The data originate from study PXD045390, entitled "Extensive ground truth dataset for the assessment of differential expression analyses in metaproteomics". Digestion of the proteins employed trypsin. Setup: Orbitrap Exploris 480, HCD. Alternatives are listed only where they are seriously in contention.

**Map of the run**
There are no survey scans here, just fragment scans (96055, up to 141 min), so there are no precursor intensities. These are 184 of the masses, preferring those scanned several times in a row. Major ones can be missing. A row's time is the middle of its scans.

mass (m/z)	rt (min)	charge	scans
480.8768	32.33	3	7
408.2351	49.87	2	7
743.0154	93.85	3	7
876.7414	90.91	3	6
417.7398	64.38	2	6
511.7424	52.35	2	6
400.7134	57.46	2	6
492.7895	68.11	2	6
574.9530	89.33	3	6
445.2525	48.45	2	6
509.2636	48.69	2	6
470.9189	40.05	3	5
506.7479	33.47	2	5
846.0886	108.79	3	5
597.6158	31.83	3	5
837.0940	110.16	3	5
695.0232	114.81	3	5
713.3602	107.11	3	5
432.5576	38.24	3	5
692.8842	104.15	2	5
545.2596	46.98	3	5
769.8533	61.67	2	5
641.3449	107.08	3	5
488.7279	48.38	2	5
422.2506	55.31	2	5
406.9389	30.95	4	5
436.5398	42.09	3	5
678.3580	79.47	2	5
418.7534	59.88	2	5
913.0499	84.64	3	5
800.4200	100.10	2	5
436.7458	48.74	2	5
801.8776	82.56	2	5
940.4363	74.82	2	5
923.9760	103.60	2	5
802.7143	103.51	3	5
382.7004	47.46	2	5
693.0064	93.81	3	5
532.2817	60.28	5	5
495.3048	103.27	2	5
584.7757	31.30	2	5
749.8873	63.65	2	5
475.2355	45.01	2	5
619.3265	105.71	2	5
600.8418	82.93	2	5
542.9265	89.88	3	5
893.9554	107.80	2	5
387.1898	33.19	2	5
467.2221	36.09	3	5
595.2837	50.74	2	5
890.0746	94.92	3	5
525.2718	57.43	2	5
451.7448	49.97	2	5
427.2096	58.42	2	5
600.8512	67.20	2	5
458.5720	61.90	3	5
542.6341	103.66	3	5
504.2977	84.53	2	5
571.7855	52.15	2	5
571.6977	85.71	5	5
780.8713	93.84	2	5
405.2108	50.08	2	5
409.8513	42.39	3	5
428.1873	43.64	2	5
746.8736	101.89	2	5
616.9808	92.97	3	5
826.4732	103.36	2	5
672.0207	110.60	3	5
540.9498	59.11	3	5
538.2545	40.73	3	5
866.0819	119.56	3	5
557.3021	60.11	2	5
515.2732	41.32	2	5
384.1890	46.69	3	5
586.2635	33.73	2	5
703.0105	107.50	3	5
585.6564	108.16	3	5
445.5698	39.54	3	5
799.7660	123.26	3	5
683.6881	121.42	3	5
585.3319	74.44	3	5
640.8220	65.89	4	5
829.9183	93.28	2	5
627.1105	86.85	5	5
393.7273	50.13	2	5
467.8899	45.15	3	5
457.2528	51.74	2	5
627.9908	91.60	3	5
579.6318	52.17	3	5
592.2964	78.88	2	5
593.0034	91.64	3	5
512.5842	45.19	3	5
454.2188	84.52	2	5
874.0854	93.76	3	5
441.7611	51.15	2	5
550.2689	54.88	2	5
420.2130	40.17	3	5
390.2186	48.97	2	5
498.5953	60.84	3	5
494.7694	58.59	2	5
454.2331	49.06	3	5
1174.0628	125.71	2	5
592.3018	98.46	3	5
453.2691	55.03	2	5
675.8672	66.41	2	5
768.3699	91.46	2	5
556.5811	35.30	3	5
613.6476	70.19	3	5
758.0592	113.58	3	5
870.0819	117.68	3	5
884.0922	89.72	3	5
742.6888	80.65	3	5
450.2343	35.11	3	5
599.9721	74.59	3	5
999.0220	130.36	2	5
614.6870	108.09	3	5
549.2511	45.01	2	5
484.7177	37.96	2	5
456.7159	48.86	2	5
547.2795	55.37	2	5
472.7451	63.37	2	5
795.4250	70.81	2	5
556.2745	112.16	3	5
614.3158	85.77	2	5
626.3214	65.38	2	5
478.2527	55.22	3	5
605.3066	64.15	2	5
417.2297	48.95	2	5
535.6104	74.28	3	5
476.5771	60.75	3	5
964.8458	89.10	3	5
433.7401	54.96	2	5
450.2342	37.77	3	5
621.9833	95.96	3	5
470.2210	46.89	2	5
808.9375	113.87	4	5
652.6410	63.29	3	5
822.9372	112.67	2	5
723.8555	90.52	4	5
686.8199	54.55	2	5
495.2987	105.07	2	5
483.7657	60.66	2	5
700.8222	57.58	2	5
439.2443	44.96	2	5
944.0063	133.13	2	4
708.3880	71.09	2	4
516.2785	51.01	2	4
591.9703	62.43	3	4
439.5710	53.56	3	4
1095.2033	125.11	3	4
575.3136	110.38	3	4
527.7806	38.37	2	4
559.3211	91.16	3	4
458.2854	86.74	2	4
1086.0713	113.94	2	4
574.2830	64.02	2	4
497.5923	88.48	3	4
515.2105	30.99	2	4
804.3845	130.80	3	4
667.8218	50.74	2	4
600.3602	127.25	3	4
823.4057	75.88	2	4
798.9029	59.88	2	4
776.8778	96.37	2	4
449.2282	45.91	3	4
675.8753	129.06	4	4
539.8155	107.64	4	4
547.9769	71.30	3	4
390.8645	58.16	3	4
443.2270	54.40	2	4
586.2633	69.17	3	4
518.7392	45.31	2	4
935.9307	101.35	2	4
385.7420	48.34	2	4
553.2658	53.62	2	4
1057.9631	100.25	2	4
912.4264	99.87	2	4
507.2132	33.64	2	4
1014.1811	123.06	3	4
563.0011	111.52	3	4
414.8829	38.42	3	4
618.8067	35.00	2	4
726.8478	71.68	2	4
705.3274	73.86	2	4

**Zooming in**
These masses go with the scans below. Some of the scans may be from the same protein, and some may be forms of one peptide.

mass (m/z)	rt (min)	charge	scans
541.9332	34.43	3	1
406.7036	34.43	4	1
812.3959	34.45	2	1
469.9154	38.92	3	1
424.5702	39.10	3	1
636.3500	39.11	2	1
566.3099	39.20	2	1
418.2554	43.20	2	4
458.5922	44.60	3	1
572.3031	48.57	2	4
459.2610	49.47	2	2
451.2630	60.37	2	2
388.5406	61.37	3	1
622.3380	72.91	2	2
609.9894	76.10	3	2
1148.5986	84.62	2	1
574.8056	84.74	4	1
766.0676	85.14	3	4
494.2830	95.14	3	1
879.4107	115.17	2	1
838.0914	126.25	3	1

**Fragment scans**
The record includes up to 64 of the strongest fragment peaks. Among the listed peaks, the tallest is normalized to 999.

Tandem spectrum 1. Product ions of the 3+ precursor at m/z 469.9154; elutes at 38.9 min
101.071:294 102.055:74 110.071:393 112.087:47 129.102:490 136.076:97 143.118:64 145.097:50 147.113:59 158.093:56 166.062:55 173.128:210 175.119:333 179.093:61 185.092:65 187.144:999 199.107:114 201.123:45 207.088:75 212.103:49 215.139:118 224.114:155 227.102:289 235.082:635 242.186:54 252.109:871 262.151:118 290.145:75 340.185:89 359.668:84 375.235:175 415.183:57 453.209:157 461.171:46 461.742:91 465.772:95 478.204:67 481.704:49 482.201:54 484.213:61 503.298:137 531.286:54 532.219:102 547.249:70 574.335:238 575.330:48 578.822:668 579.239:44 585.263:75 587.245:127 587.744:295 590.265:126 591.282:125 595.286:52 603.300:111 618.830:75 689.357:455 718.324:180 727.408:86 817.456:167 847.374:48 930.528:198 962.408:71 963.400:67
Annotated peaks: {"y(1)": 175.119, "y(2)": 262.151, "y(3)": 375.235, "y(4)": 503.298, "y(5)": 574.335, "y(6)": 689.357, "y(7)": 817.456, "y(8)": 930.528, "y(8)²⁺": 465.772, "y(10)²⁺": 578.822, "b(2)": 252.109, "b(4)": 478.204, "b(5)": 591.282, "y(1)-NH3": 158.093, "b(2)-NH3": 235.082, "a(2)": 224.114, "internal IS-CO": 173.128, "internal PE-CO": 199.107, "internal IS": 201.123, "internal PE": 227.102, "internal LK": 242.186, "internal PEL": 340.185, "immonium Q": 101.071, "immonium E": 102.055, "immonium H": 110.071, "immonium R-NH3": 112.087}
Call: NHPELKDAQISR - 0.99
Likely interfering peptide: TLQTDEGAHYDR/3 at m/z 469.21, with b(2) 215.139, y(2) 290.145, y(3) 453.209, y(4) 590.265, y(6) 718.324, y(7) 847.374

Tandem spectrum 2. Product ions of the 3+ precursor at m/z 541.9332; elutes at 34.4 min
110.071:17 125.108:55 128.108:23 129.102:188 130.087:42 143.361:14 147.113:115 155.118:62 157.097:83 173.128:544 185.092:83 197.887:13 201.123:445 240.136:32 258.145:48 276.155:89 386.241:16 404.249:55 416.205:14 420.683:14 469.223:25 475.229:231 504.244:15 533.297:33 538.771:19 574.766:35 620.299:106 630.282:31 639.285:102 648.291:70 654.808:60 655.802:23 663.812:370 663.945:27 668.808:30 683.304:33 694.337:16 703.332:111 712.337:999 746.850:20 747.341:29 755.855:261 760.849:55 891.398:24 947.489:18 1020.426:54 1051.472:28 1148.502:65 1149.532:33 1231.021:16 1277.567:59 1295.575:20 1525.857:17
Annotated peaks: {"y(1)": 147.113, "y(2)": 276.155, "y(3)": 404.249, "y(4)": 533.297, "y(7)": 947.489, "y(8)²⁺": 538.771, "y(9)²⁺": 620.299, "y(10)²⁺": 663.812, "y(11)²⁺": 712.337, "y(11)³⁺": 475.229, "y(12)²⁺": 755.855, "b(2)": 201.123, "y(1)-H2O": 129.102, "y(1)-NH3": 130.087, "y(2)-H2O": 258.145, "y(3)-H2O": 386.241, "y(10)-H2O²⁺": 654.808, "y(11)-H2O²⁺": 703.332, "y(12)-H2O²⁺": 746.850, "y(12)-NH3²⁺": 747.341, "a(2)": 173.128, "internal SP-CO": 157.097, "internal SP": 185.092}
Call: LSPSYEREEEKEK - 0.99

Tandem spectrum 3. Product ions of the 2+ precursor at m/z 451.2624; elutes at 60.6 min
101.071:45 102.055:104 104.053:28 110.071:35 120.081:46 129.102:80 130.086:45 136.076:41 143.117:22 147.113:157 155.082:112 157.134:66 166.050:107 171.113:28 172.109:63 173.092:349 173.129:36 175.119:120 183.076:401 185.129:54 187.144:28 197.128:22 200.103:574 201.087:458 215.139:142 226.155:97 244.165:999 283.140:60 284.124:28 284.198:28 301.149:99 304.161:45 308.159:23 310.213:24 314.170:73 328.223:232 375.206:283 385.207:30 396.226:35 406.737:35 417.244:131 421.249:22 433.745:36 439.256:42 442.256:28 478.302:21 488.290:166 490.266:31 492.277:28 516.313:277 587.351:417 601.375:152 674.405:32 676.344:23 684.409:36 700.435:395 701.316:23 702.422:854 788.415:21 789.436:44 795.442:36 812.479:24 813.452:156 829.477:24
Annotated peaks: {"y(1)": 147.113, "y(2)": 244.165, "y(3)": 375.206, "y(4)": 488.290, "y(5)": 601.375, "y(6)": 702.422, "b(2)": 200.103, "b(3)": 301.149, "y(1)-H2O": 129.102, "y(1)-NH3": 130.086, "y(2)-H2O": 226.155, "y(6)-H2O": 684.409, "y(7)-NH3": 813.452, "y(7)-H2O²⁺": 406.737, "b(2)-NH3": 183.076, "b(3)-H2O": 283.140, "b(3)-NH3": 284.124, "b(4)-H2O": 396.226, "a(2)": 172.109, "parent-H2O²⁺": 442.256, "internal TL-CO": 187.144, "internal TL-H2O": 197.128, "internal TL": 215.139, "internal TLL-H2O": 310.213, "internal TLL": 328.223, "immonium Q": 101.071, "immonium M": 104.053}
Call: AQTLLMPK - 0.99
Likely interfering peptide: AELAVIER/2 at m/z 450.76, with y(1) 175.119, b(2) 201.087, y(2) 304.161, b(3) 314.170, b(4) 385.207, y(3) 417.244, y(4) 516.313, y(5) 587.351, y(6) 700.435, y(7) 829.477

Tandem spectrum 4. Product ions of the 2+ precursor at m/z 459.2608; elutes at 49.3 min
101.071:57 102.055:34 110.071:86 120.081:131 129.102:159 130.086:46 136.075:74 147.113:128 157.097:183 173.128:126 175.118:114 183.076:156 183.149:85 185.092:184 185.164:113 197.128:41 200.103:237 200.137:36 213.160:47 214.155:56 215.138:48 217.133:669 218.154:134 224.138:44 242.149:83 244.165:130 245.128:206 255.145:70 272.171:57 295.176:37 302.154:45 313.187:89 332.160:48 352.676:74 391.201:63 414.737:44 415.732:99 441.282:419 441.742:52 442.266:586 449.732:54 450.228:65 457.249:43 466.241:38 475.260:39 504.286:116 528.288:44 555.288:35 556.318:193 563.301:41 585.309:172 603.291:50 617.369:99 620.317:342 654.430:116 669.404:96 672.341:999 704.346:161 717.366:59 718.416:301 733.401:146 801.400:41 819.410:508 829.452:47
Compared with scan 3, the neutral mass is about 16.00 Da heavier. Recurring here: that scan's b(2), y(1) and y(2). Shifted by that mass: scan 3's y(3) to 391.201, y(4) to 504.286, y(5) to 617.369, y(6) to 718.416.
Annotated peaks: {"y(1)": 147.113, "y(2)": 244.165, "y(3)": 391.201, "y(4)": 504.286, "y(5)": 617.369, "y(6)": 718.416, "b(2)": 200.103, "y(1)-H2O": 129.102, "y(1)-NH3": 130.086, "y(7)-NH3": 829.452, "y(7)-H2O²⁺": 414.737, "b(2)-NH3": 183.076, "immonium Q": 101.071}
Call: AQTLLM[Oxidation]PK - 0.99

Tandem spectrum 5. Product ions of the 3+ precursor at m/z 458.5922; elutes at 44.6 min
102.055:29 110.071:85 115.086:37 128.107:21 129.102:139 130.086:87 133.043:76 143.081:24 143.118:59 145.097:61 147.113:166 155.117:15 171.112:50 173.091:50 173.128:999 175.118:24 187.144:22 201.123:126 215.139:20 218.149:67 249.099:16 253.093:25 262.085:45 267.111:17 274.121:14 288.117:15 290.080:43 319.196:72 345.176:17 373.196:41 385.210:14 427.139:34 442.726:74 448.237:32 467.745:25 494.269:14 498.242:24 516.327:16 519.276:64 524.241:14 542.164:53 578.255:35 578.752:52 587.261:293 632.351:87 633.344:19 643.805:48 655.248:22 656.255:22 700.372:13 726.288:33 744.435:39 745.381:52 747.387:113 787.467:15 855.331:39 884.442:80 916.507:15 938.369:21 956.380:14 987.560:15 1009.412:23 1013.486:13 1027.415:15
Annotated peaks: {"y(1)": 147.113, "y(7)": 787.467, "y(8)": 916.507, "b(2)": 215.139, "y(1)-H2O": 129.102, "y(1)-NH3": 130.086, "a(2)": 187.144, "immonium E": 102.055}
Call: LTTAAENDALVKK - 0.90
Likely interfering peptide: SLC[Carbamidomethyl]EHDLAETAK/3 at m/z 458.55, with b(2) 201.123, y(2) 218.149, y(3) 319.196, y(4) 448.237, y(5) 519.276, y(7) 747.387, y(8) 884.442, y(9) 1013.486

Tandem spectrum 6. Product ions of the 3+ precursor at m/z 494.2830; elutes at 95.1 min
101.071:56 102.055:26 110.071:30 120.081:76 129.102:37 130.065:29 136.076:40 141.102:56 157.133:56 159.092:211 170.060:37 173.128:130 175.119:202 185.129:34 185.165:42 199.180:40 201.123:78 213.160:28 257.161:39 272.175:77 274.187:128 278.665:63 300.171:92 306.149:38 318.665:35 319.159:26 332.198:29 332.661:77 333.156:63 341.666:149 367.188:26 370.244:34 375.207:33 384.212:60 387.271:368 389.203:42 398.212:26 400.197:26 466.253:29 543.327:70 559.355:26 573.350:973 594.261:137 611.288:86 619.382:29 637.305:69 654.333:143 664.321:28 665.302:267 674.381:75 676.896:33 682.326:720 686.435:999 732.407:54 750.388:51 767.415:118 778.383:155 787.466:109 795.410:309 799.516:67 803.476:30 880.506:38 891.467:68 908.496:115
Annotated peaks: {"y(1)": 175.119, "y(2)": 274.187, "y(3)": 387.271, "y(4)": 573.350, "y(5)": 686.435, "y(6)": 799.516, "y(10)²⁺": 619.382, "y(11)²⁺": 676.896, "b(3)": 400.197, "b(5)": 611.288, "b(5)²⁺": 306.149, "b(6)": 682.326, "b(6)²⁺": 341.666, "b(7)": 795.410, "b(7)²⁺": 398.212, "b(8)": 908.496, "y(2)-NH3": 257.161, "y(3)-NH3": 370.244, "y(4)-NH3²⁺": 278.665, "b(5)-NH3": 594.261, "b(6)-H2O": 664.321, "b(6)-NH3": 665.302, "b(6)-H2O²⁺": 332.661, "b(6)-NH3²⁺": 333.156, "b(7)-NH3": 778.383, "b(7)-H2O²⁺": 389.203, "b(8)-NH3": 891.467, "a(1)": 101.071, "a(6)": 654.333, "a(7)": 767.415, "a(8)": 880.506, "internal AI-CO": 157.133, "internal AI": 185.129, "internal LV-CO": 185.165, "internal LV": 213.160, "internal LW-CO": 272.175, "internal LW": 300.171, "immonium W": 159.092}
Call: QDRPNAILWLVR - 0.99

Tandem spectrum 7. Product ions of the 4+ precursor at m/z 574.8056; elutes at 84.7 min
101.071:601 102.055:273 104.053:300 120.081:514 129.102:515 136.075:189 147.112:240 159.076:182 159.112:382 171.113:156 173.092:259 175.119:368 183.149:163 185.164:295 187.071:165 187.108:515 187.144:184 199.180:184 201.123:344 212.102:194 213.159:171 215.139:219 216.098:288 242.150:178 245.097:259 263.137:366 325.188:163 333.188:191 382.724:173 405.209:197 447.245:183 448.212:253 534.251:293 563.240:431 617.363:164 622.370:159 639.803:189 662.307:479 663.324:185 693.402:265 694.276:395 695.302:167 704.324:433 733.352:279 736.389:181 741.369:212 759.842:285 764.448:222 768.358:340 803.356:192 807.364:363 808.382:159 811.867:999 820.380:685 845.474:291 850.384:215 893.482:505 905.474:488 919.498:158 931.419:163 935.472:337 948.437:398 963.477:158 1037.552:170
Annotated peaks: {"y(1)": 175.119, "y(3)": 405.209, "y(4)": 534.251, "y(5)": 662.307, "y(6)": 733.352, "y(7)": 820.380, "y(8)": 948.437, "b(6)": 622.370, "b(7)": 693.402, "b(8)": 764.448, "b(8)²⁺": 382.724, "b(9)": 893.482, "b(9)²⁺": 447.245, "y(7)-NH3": 803.356, "y(8)-NH3": 931.419, "internal LGA": 242.150, "immonium Q": 101.071, "immonium E": 102.055}
Call: GRPLPTAAELGATLQSAQETER - 0.99
Likely interfering peptide: VSQEDLDKLMDDASR/3 at m/z 574.60, with b(2) 187.108, y(3) 333.188, y(4) 448.212, y(5) 563.240, y(7) 807.364

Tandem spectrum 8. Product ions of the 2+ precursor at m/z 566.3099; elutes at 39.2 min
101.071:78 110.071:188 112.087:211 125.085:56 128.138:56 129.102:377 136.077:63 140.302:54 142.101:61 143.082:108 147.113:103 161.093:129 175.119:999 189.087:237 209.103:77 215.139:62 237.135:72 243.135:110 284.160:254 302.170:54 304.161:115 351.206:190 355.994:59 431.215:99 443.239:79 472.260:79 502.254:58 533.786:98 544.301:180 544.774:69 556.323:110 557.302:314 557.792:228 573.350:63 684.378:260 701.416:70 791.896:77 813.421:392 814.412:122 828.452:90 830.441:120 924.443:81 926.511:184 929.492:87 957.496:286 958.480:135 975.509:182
Annotated peaks: {"y(1)": 175.119, "y(2)": 304.161, "y(4)": 573.350, "y(5)": 701.416, "y(5)²⁺": 351.206, "y(6)": 830.441, "b(2)": 189.087, "b(3)": 302.170, "b(4)": 431.215, "b(7)": 828.452, "b(8)": 957.496, "y(3)-NH3": 443.239, "y(4)-NH3": 556.323, "y(5)-NH3": 684.378, "y(6)-NH3": 813.421, "y(7)-NH3": 926.511, "b(3)-H2O": 284.160, "a(2)": 161.093, "parent-H2O²⁺": 557.302, "parent-NH3²⁺": 557.792, "internal TI": 215.139, "internal IE": 243.135, "immonium Q": 101.071, "immonium R-NH3": 112.087}
Call: STIEQIRER - 0.99

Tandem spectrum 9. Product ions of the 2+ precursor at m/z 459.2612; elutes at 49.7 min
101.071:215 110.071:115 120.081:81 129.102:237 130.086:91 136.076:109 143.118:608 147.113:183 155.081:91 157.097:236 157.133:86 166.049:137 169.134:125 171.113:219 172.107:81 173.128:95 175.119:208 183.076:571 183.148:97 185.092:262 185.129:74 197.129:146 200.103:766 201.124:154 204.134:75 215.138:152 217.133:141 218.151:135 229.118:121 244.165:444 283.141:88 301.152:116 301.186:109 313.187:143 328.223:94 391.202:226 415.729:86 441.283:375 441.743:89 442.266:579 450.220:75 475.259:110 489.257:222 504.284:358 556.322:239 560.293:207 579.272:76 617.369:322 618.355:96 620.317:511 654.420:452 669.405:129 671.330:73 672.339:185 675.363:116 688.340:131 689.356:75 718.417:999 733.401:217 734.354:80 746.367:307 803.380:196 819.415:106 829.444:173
The same precursor as scan 4 and at about the same time. Recurring here: scan 4's b(2), y(1), y(2), y(3), y(4), y(5) and y(6).
Annotated peaks: {"y(1)": 147.113, "y(2)": 244.165, "y(3)": 391.202, "y(4)": 504.284, "y(5)": 617.369, "y(6)": 718.417, "b(2)": 200.103, "b(3)": 301.152, "y(1)-H2O": 129.102, "y(1)-NH3": 130.086, "y(6)-CH4SO": 654.420, "y(7)-NH3": 829.444, "b(2)-NH3": 183.076, "b(3)-H2O": 283.141, "a(2)": 172.107, "internal TLL": 328.223, "internal TLLM[Oxidation]": 475.259, "immonium Q": 101.071}
Call: AQTLLM[Oxidation]PK - 0.99

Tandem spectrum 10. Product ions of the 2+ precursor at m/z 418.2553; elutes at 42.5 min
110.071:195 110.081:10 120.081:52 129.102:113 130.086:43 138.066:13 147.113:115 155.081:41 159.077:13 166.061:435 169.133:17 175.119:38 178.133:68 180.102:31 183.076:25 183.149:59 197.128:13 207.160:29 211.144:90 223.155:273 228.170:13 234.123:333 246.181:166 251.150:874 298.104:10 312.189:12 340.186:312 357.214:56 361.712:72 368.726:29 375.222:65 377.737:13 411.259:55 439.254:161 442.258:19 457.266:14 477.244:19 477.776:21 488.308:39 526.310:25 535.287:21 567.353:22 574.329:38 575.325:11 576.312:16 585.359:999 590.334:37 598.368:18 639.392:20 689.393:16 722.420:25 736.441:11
Annotated peaks: {"y(1)": 147.113, "y(2)": 246.181, "y(3)": 375.222, "y(4)": 488.308, "y(5)": 585.359, "y(6)": 722.420, "y(6)²⁺": 361.712, "b(2)": 251.150, "b(5)": 590.334, "b(6)": 689.393, "y(1)-H2O": 129.102, "y(1)-NH3": 130.086, "y(2)-H2O": 228.170, "y(3)-H2O": 357.214, "y(5)-H2O": 567.353, "a(2)": 223.155, "internal PL-CO": 183.149, "internal PL": 211.144, "internal PLE": 340.186, "internal PLEV": 439.254, "internal HPLE": 477.244, "immonium H": 110.071}
Call: LHPLEVK - 0.99

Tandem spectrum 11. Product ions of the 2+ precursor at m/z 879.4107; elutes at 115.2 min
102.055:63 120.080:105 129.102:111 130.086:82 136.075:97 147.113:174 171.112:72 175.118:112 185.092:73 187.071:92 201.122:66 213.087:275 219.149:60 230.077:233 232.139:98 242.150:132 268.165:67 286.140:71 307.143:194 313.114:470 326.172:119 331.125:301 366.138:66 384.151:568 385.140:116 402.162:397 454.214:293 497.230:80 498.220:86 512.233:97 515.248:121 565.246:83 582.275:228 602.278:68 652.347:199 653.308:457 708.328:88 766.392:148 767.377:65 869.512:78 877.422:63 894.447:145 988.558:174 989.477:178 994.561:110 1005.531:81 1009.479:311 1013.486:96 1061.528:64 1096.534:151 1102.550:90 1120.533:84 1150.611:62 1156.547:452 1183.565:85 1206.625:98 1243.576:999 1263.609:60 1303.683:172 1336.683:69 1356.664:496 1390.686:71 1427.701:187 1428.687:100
Annotated peaks: {"y(1)": 147.113, "y(2)": 307.143, "y(3)": 454.214, "y(4)": 582.275, "y(5)": 653.308, "y(6)": 766.392, "y(7)": 894.447, "y(8)": 1009.479, "y(9)": 1156.547, "y(10)": 1243.576, "y(11)": 1356.664, "y(12)": 1427.701, "b(2)": 230.077, "b(3)": 331.125, "b(4)": 402.162, "b(5)": 515.248, "b(6)": 602.278, "y(1)-H2O": 129.102, "y(1)-NH3": 130.086, "y(4)-NH3": 565.246, "y(7)-NH3": 877.422, "b(3)-H2O": 313.114, "b(4)-H2O": 384.151, "b(4)-NH3": 385.140, "b(5)-NH3": 498.220, "internal LS": 201.122, "internal QI": 242.150, "immonium F": 120.080}
Call: DNTALSFDQIAQFC[Carbamidomethyl]K - 0.99

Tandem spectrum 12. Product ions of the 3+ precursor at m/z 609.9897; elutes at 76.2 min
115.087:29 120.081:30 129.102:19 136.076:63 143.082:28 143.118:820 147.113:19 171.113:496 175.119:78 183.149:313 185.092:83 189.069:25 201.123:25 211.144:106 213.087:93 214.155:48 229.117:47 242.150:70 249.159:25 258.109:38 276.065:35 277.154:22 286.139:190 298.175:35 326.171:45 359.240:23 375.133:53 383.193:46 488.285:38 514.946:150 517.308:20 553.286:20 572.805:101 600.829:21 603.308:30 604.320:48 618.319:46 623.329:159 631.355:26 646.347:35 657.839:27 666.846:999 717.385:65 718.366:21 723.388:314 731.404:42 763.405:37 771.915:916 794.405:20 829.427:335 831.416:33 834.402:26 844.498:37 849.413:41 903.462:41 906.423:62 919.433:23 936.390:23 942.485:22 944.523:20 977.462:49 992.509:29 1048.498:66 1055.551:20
Annotated peaks: {"y(1)": 175.119, "y(3)": 359.240, "y(4)": 488.285, "y(5)": 603.308, "y(10)²⁺": 572.805, "y(11)²⁺": 623.329, "y(12)²⁺": 666.846, "y(13)²⁺": 723.388, "y(14)²⁺": 771.915, "y(14)³⁺": 514.946, "y(15)²⁺": 829.427, "y(15)³⁺": 553.286, "b(2)": 171.113, "b(3)": 286.139, "b(4)": 383.193, "y(12)-H2O²⁺": 657.839, "y(14)-NH3²⁺": 763.405, "a(2)": 143.118, "parent-NH3³⁺": 604.320, "internal PI-CO": 183.149, "internal DP-CO": 185.092, "internal IS": 201.123, "internal PI": 211.144, "internal DP": 213.087, "internal QL-CO": 214.155, "internal LD": 229.117, "internal QL": 242.150, "internal PIS": 298.175, "internal LDP": 326.171}
Call: GLDPISTGQLSRDEIAR - 0.99

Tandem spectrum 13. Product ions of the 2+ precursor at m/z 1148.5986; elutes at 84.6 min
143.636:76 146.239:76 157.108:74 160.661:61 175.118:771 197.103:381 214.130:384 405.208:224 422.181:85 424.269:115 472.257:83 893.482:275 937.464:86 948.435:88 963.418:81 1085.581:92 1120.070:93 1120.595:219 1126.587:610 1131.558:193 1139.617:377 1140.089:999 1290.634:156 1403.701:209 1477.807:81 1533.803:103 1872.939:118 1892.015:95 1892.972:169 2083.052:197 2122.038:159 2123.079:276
Same neutral mass as scan 7, in a different charge state and at about the same time. Shared peaks include that scan's b(9), y(1), y(3) and y(8).
Annotated peaks: {"y(1)": 175.118, "y(3)": 405.208, "y(8)": 948.435, "y(12)": 1290.634, "y(13)": 1403.701, "y(18)": 1872.939, "y(20)": 2083.052, "y(21)²⁺": 1120.070, "b(2)": 214.130, "b(4)": 424.269, "b(9)": 893.482, "b(19)": 1892.015, "b(21)": 2122.038, "y(1)-H2O": 157.108, "b(2)-NH3": 197.103, "parent-NH3²⁺": 1140.089}
Call: GRPLPTAAELGATLQSAQETER - 0.90

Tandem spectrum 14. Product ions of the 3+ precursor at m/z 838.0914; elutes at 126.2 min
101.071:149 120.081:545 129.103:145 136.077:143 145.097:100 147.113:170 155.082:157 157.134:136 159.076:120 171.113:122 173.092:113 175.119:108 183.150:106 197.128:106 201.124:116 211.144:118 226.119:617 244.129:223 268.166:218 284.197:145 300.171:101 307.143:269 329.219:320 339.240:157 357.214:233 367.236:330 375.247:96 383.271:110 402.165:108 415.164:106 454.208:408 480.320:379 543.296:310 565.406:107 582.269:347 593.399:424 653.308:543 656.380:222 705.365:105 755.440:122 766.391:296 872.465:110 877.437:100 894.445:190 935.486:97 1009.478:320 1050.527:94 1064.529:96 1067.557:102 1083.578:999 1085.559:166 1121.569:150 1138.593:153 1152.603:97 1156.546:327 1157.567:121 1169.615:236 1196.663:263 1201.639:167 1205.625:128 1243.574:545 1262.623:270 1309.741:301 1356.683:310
Compared with scan 11, the neutral mass is about 754.45 Da heavier. Shared peaks include that scan's y(3), y(4), y(5), y(6), y(7), y(8), y(9) and y(10). Moved by the same mass: that scan's b(3) to 1085.559 (b(10) here).
Annotated peaks: {"y(1)": 147.113, "y(2)": 307.143, "y(3)": 454.208, "y(4)": 582.269, "y(5)": 653.308, "y(6)": 766.391, "y(7)": 894.445, "y(8)": 1009.478, "y(9)": 1156.546, "y(10)": 1243.574, "b(2)": 173.092, "b(3)": 244.129, "b(4)": 357.214, "b(5)": 543.296, "b(6)": 656.380, "b(7)": 755.440, "b(10)": 1085.559, "y(1)-H2O": 129.103, "b(2)-H2O": 155.082, "b(3)-H2O": 226.119, "b(10)-H2O": 1067.557, "b(11)-H2O": 1138.593, "a(2)": 145.097, "a(4)": 329.219, "internal LS": 201.124, "internal IW": 300.171, "internal DNTA": 402.165, "immonium Q": 101.071, "immonium F": 120.081}
Call: ATAIWLVDNTALSFDQIAQFC[Carbamidomethyl]K - 0.99

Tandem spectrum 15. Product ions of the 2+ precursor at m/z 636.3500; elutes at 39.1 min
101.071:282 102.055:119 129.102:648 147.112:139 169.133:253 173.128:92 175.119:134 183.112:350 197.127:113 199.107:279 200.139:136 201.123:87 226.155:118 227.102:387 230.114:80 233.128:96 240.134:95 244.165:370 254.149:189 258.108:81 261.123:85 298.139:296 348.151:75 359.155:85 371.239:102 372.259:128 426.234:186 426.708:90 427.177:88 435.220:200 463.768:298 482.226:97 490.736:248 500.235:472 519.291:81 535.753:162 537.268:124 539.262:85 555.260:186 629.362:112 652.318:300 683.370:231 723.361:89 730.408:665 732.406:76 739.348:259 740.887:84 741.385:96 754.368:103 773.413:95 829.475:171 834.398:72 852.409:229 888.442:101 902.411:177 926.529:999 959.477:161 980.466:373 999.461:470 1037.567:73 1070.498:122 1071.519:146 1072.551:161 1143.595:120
Annotated peaks: {"y(1)": 147.112, "y(8)": 773.413, "y(9)": 888.442, "y(10)": 959.477, "y(11)": 1072.551, "y(12)": 1143.595, "b(2)": 200.139, "y(1)-H2O": 129.102, "b(2)-NH3": 183.112, "immonium Q": 101.071, "immonium E": 102.055}
Call: KAIADGEAAQGIK - 0.90

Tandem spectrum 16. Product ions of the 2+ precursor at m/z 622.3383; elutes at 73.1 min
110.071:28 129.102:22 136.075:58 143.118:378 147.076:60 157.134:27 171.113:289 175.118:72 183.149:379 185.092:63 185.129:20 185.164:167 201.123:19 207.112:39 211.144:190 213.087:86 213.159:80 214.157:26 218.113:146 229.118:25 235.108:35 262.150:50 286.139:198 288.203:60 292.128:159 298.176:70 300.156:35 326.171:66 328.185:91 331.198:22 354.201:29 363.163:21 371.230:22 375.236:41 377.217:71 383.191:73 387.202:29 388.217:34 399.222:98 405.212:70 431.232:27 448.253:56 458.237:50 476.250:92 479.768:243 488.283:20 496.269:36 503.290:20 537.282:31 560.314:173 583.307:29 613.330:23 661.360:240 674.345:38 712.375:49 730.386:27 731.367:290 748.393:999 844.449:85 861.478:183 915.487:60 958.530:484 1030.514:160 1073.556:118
Compared with scan 12, the neutral mass is about 584.29 Da lighter. Recurring here: scan 12's b(2), b(3), b(4) and y(1). Shifted by that mass, divided by the ion's charge: scan 12's y(14)²⁺ to 479.768 (y(9)²⁺ here), y(15)²⁺ to 537.282 (y(10)²⁺ here).
Annotated peaks: {"y(1)": 175.118, "y(2)": 262.150, "y(3)": 375.236, "y(4)": 503.290, "y(5)": 560.314, "y(6)": 661.360, "y(7)": 748.393, "y(8)": 861.478, "y(9)": 958.530, "y(9)²⁺": 479.768, "y(10)": 1073.556, "y(10)²⁺": 537.282, "b(2)": 171.113, "b(3)": 286.139, "b(4)": 383.191, "b(6)": 583.307, "y(7)-H2O": 730.386, "y(7)-NH3": 731.367, "y(8)-NH3": 844.449, "a(2)": 143.118, "parent-H2O²⁺": 613.330, "internal PI-CO": 183.149, "internal DP-CO": 185.092, "internal IS": 201.123, "internal PI": 211.144, "internal DP": 213.087, "internal LD": 229.118, "internal PIS": 298.176, "internal LDP": 326.171, "internal PIST": 399.222}
Call: GLDPISTGQLSR - 0.99

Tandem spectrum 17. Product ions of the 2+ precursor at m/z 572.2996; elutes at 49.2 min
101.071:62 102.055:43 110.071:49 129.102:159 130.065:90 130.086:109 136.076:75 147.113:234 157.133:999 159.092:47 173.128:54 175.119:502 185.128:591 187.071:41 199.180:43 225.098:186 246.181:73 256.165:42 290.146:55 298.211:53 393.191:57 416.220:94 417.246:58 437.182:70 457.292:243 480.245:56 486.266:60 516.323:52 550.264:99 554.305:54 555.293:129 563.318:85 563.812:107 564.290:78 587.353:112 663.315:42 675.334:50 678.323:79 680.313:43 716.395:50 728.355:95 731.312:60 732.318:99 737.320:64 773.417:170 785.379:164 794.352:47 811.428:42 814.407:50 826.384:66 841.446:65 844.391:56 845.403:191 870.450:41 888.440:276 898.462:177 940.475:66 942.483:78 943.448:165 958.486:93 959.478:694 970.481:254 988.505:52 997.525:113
Relative to scan 15, the neutral mass is about 128.10 Da lighter. Shared peaks include scan 15's y(1), y(8), y(9) and y(10).
Annotated peaks: {"y(1)": 147.113, "y(6)": 587.353, "y(7)": 716.395, "y(8)": 773.417, "y(9)": 888.440, "y(10)": 959.478, "y(10)²⁺": 480.245, "b(2)": 185.128, "b(3)": 256.165, "y(1)-H2O": 129.102, "y(1)-NH3": 130.086, "a(2)": 157.133, "internal AD": 187.071, "immonium Q": 101.071, "immonium E": 102.055}
Call: AIADGEAAQGIK - 0.90
Likely interfering peptide: SHPAWTGGNQQLM[Oxidation]DR/3 at m/z 571.93, with y(1) 175.119, b(2) 225.098, y(2) 290.146, b(4) 393.191, y(3) 437.182, y(4) 550.264, y(5) 678.323, b(6) 680.313

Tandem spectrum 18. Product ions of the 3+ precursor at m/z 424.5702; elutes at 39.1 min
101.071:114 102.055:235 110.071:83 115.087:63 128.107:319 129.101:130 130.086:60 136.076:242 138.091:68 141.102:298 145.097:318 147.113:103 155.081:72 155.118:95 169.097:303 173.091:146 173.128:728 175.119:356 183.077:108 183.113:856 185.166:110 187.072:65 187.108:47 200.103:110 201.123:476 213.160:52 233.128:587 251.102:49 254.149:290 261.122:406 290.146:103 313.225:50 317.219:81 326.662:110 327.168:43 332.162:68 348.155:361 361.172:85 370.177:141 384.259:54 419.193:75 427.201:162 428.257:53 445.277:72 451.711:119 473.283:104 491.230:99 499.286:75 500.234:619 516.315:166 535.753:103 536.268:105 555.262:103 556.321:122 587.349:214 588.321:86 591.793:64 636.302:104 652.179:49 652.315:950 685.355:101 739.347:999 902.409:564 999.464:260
Against scan 17, the neutral mass is about 128.10 Da heavier. Recurring here: scan 17's y(1) and y(6). Shifted by that mass: scan 17's b(2) to 313.225 (b(3) here), b(3) to 384.259 (b(4) here).
Annotated peaks: {"y(1)": 147.113, "y(3)": 317.219, "y(4)": 445.277, "y(5)": 516.315, "y(6)": 587.349, "b(3)": 313.225, "b(4)": 384.259, "b(5)": 499.286, "b(7)": 685.355, "y(1)-H2O": 129.101, "y(1)-NH3": 130.086, "y(4)-NH3": 428.257, "b(2)-NH3": 183.113, "immonium Q": 101.071, "immonium E": 102.055}
Call: KAIADGEAAQGIK - 0.90

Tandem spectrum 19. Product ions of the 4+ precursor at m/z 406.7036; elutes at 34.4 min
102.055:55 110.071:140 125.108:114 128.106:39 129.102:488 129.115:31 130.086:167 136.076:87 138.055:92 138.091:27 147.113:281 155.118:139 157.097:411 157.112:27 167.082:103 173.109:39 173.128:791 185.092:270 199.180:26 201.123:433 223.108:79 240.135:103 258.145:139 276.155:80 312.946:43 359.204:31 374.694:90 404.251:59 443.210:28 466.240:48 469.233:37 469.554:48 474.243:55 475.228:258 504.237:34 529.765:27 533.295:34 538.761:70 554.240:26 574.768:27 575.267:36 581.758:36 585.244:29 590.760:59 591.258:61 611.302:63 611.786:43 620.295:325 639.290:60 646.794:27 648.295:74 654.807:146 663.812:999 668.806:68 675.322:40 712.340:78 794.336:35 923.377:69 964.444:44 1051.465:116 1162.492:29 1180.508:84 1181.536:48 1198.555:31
Same neutral mass as scan 2, at another charge and at about the same time. The peaks in common include scan 2's y(2), y(3), y(4), y(8)²⁺, y(9)²⁺, y(10)²⁺, y(11)²⁺ and y(11)³⁺.
Annotated peaks: {"y(1)": 147.113, "y(2)": 276.155, "y(3)": 404.251, "y(4)": 533.295, "y(7)²⁺": 474.243, "y(8)²⁺": 538.761, "y(9)²⁺": 620.295, "y(10)²⁺": 663.812, "y(11)²⁺": 712.340, "y(11)³⁺": 475.228, "y(12)³⁺": 504.237, "b(2)": 201.123, "y(1)-H2O": 129.102, "y(1)-NH3": 130.086, "y(2)-H2O": 258.145, "y(8)-H2O²⁺": 529.765, "y(9)-NH3²⁺": 611.786, "y(10)-H2O²⁺": 654.807, "a(2)": 173.128, "internal SP-CO": 157.097, "internal SP-H2O": 167.082, "internal SP": 185.092, "immonium E": 102.055, "immonium R": 129.115, "immonium Y": 136.076}
Call: LSPSYEREEEKEK - 0.99

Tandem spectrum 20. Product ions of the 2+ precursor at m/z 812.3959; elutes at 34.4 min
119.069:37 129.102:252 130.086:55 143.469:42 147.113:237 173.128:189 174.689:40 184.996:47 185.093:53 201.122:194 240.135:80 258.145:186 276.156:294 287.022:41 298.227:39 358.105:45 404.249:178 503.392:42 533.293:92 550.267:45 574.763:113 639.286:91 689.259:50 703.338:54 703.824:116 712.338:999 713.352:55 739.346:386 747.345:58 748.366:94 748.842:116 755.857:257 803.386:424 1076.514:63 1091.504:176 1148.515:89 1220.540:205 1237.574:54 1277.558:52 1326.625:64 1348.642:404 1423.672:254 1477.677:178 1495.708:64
The same neutral mass as scan 2, in a different charge state and at about the same time. Shared peaks include scan 2's b(2), y(1), y(2), y(3), y(4), y(11)²⁺ and y(12)²⁺.
Annotated peaks: {"y(1)": 147.113, "y(2)": 276.156, "y(3)": 404.249, "y(4)": 533.293, "y(8)": 1076.514, "y(10)": 1326.625, "y(11)": 1423.672, "y(11)²⁺": 712.338, "y(12)²⁺": 755.857, "b(2)": 201.122, "b(9)": 1091.504, "b(10)": 1220.540, "b(11)": 1348.642, "b(12)": 1477.677, "b(12)²⁺": 739.346, "y(1)-H2O": 129.102, "y(1)-NH3": 130.086, "y(2)-H2O": 258.145, "y(11)-H2O²⁺": 703.338, "y(11)-NH3²⁺": 703.824, "y(12)-NH3²⁺": 747.345, "a(2)": 173.128, "parent-H2O²⁺": 803.386, "internal SP": 185.093}
Call: LSPSYEREEEKEK - 0.99

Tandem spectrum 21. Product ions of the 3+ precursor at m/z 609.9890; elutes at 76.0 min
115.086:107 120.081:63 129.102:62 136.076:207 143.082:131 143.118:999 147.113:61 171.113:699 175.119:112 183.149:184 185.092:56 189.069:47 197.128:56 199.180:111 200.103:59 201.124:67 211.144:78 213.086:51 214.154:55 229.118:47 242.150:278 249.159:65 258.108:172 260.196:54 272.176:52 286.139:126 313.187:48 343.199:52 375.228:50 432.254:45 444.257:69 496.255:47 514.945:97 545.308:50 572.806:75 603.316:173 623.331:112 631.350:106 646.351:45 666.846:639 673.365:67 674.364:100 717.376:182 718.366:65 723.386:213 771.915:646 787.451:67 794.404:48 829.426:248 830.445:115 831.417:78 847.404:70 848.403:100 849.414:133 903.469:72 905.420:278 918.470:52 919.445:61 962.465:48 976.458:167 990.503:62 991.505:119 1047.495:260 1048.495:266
The same precursor as scan 12 and at about the same time. The peaks in common include that scan's y(1), y(10)²⁺, y(11)²⁺, y(12)²⁺, y(13)²⁺, y(14)²⁺, y(14)³⁺ and y(15)²⁺.
Annotated peaks: {"y(1)": 175.119, "y(10)²⁺": 572.806, "y(11)²⁺": 623.331, "y(12)²⁺": 666.846, "y(13)²⁺": 723.386, "y(14)²⁺": 771.915, "y(14)³⁺": 514.945, "y(15)²⁺": 829.426, "b(2)": 171.113, "b(3)": 286.139, "a(2)": 143.118, "internal PI-CO": 183.149, "internal DP-CO": 185.092, "internal IS": 201.124, "internal PI": 211.144, "internal DP": 213.086, "internal LD": 229.118}
Call: GLDPISTGQLSRDEIAR - 0.99
Likely interfering peptide: AVAAGMNPMDLK/2 at m/z 609.30, with y(1) 147.113, b(3) 242.150, y(2) 260.196, b(4) 313.187, y(5) 603.316, y(7) 848.403, y(8) 905.420, y(9) 976.458, y(10) 1047.495

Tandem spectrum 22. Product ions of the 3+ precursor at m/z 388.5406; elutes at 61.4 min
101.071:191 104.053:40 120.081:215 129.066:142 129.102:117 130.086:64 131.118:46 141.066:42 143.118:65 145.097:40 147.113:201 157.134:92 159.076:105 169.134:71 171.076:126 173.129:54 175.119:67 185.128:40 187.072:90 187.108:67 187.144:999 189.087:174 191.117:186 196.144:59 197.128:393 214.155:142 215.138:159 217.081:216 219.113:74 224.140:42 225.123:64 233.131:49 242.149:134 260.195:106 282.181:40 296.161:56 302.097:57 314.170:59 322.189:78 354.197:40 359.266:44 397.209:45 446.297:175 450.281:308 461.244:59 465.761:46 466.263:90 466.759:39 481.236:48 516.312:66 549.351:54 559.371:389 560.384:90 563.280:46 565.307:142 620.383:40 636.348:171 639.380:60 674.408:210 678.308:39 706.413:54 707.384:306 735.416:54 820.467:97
Annotated peaks: {"y(1)": 147.113, "y(3)": 450.281, "y(4)": 549.351, "y(5)": 620.383, "y(6)": 735.416, "y(8)²⁺": 461.244, "y(1)-H2O": 129.102, "y(1)-NH3": 130.086, "b(2)-H2O": 225.123, "a(2)": 215.138, "immonium F": 120.081}
Call: EIDADAVFRK - 0.95
Likely interfering peptide: TLQLAADFRK/3 at m/z 388.22, with y(4) 565.307, y(5) 636.348, y(6) 707.384, y(7) 820.467

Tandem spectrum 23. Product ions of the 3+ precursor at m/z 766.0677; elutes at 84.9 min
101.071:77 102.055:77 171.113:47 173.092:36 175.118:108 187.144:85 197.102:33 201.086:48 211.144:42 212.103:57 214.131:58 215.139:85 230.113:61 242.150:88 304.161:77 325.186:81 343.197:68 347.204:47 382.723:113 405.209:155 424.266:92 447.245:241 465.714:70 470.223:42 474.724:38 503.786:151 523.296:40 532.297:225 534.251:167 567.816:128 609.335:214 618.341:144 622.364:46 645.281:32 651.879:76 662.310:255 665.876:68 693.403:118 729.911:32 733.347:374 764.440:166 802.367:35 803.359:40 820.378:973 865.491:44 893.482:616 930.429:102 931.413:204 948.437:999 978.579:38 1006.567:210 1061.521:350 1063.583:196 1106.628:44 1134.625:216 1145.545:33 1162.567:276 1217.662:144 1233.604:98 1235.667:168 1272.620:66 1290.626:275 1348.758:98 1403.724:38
Same neutral mass as scan 13, at another charge and at about the same time. The peaks in common include that scan's b(2), b(4), b(9), y(1), y(3), y(8) and y(12).
Annotated peaks: {"y(1)": 175.118, "y(2)": 304.161, "y(3)": 405.209, "y(4)": 534.251, "y(5)": 662.310, "y(6)": 733.347, "y(7)": 820.378, "y(8)": 948.437, "y(8)²⁺": 474.724, "y(9)": 1061.521, "y(10)": 1162.567, "y(11)": 1233.604, "y(12)": 1290.626, "b(2)": 214.131, "b(4)": 424.266, "b(6)": 622.364, "b(7)": 693.403, "b(7)²⁺": 347.204, "b(8)": 764.440, "b(8)²⁺": 382.723, "b(9)": 893.482, "b(9)²⁺": 447.245, "b(10)": 1006.567, "b(10)²⁺": 503.786, "b(11)": 1063.583, "b(11)²⁺": 532.297, "b(12)": 1134.625, "b(12)²⁺": 567.816, "b(13)": 1235.667, "b(13)²⁺": 618.341, "b(14)": 1348.758, "y(5)-NH3": 645.281, "y(7)-H2O": 802.367, "y(7)-NH3": 803.359, "y(8)-H2O": 930.429, "y(8)-NH3": 931.413, "y(8)-H2O²⁺": 465.714, "y(10)-NH3": 1145.545, "y(12)-H2O": 1272.620, "b(2)-NH3": 197.102, "b(11)-H2O²⁺": 523.296, "b(13)-H2O": 1217.662, "b(13)-H2O²⁺": 609.335, "b(14)-H2O²⁺": 665.876, "b(15)-H2O²⁺": 729.911, "a(9)": 865.491, "a(12)": 1106.628, "internal LG": 171.113, "internal TA": 173.092, "internal TL-CO": 187.144, "internal AE": 201.086, "internal PL": 211.144, "internal GAT-H2O": 212.103, "internal TL": 215.139, "internal GAT": 230.113, "internal LQ": 242.150, "internal TLQ-H2O": 325.186, "internal TLQ": 343.197, "internal PTAAE": 470.223, "immonium Q": 101.071, "immonium E": 102.055}
Call: GRPLPTAAELGATLQSAQETER - 0.99

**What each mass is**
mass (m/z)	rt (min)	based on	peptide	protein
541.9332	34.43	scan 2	LSPSYEREEEKEK	DUF1013 domain-containing protein (Q1MA29)
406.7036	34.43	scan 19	LSPSYEREEEKEK	DUF1013 domain-containing protein (Q1MA29)
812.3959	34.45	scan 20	LSPSYEREEEKEK	DUF1013 domain-containing protein (Q1MA29)
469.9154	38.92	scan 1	NHPELKDAQISR	DUF1013 domain-containing protein (Q1MA29)
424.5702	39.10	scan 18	KAIADGEAAQGIK	DUF1013 domain-containing protein (Q1MA29)
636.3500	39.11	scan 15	KAIADGEAAQGIK	DUF1013 domain-containing protein (Q1MA29)
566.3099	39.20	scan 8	STIEQIRER	DUF1013 domain-containing protein (Q1MA29)
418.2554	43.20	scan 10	LHPLEVK	DUF1013 domain-containing protein (Q1MA29)
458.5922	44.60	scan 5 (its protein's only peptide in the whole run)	LTTAAENDALVKK	Uncharacterized protein (Q1MHX7) (rests on one peptide)
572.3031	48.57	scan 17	AIADGEAAQGIK	DUF1013 domain-containing protein (Q1MA29)
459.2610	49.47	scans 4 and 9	AQTLLM[Oxidation]PK	DUF1013 domain-containing protein (Q1MA29)
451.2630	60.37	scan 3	AQTLLMPK	DUF1013 domain-containing protein (Q1MA29)
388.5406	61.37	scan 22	EIDADAVFRK	DUF1013 domain-containing protein (Q1MA29)
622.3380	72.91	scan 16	GLDPISTGQLSR	DUF1013 domain-containing protein (Q1MA29)
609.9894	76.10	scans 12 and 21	GLDPISTGQLSRDEIAR	DUF1013 domain-containing protein (Q1MA29)
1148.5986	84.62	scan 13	GRPLPTAAELGATLQSAQETER	DUF1013 domain-containing protein (Q1MA29)
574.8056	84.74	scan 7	GRPLPTAAELGATLQSAQETER	DUF1013 domain-containing protein (Q1MA29)
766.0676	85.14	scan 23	GRPLPTAAELGATLQSAQETER	DUF1013 domain-containing protein (Q1MA29)
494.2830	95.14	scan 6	QDRPNAILWLVR	DUF1013 domain-containing protein (Q1MA29)
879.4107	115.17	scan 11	DNTALSFDQIAQFC[Carbamidomethyl]K	DUF1013 domain-containing protein (Q1MA29)
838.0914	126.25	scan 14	ATAIWLVDNTALSFDQIAQFC[Carbamidomethyl]K	DUF1013 domain-containing protein (Q1MA29)

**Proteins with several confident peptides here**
- Scans 1, 2, 3, 4, 6, 7, 8, 9, 10, 11, 12, 13, 14, 15, 16, 17, 18, 19, 20, 21, 22 and 23: 14 peptides of DUF1013 domain-containing protein (RL4728, Q1MA29, Rhizobium johnstonii). These scans cover residues 31-96, 131-154, 161-169 and 203-247 of its 263 residues.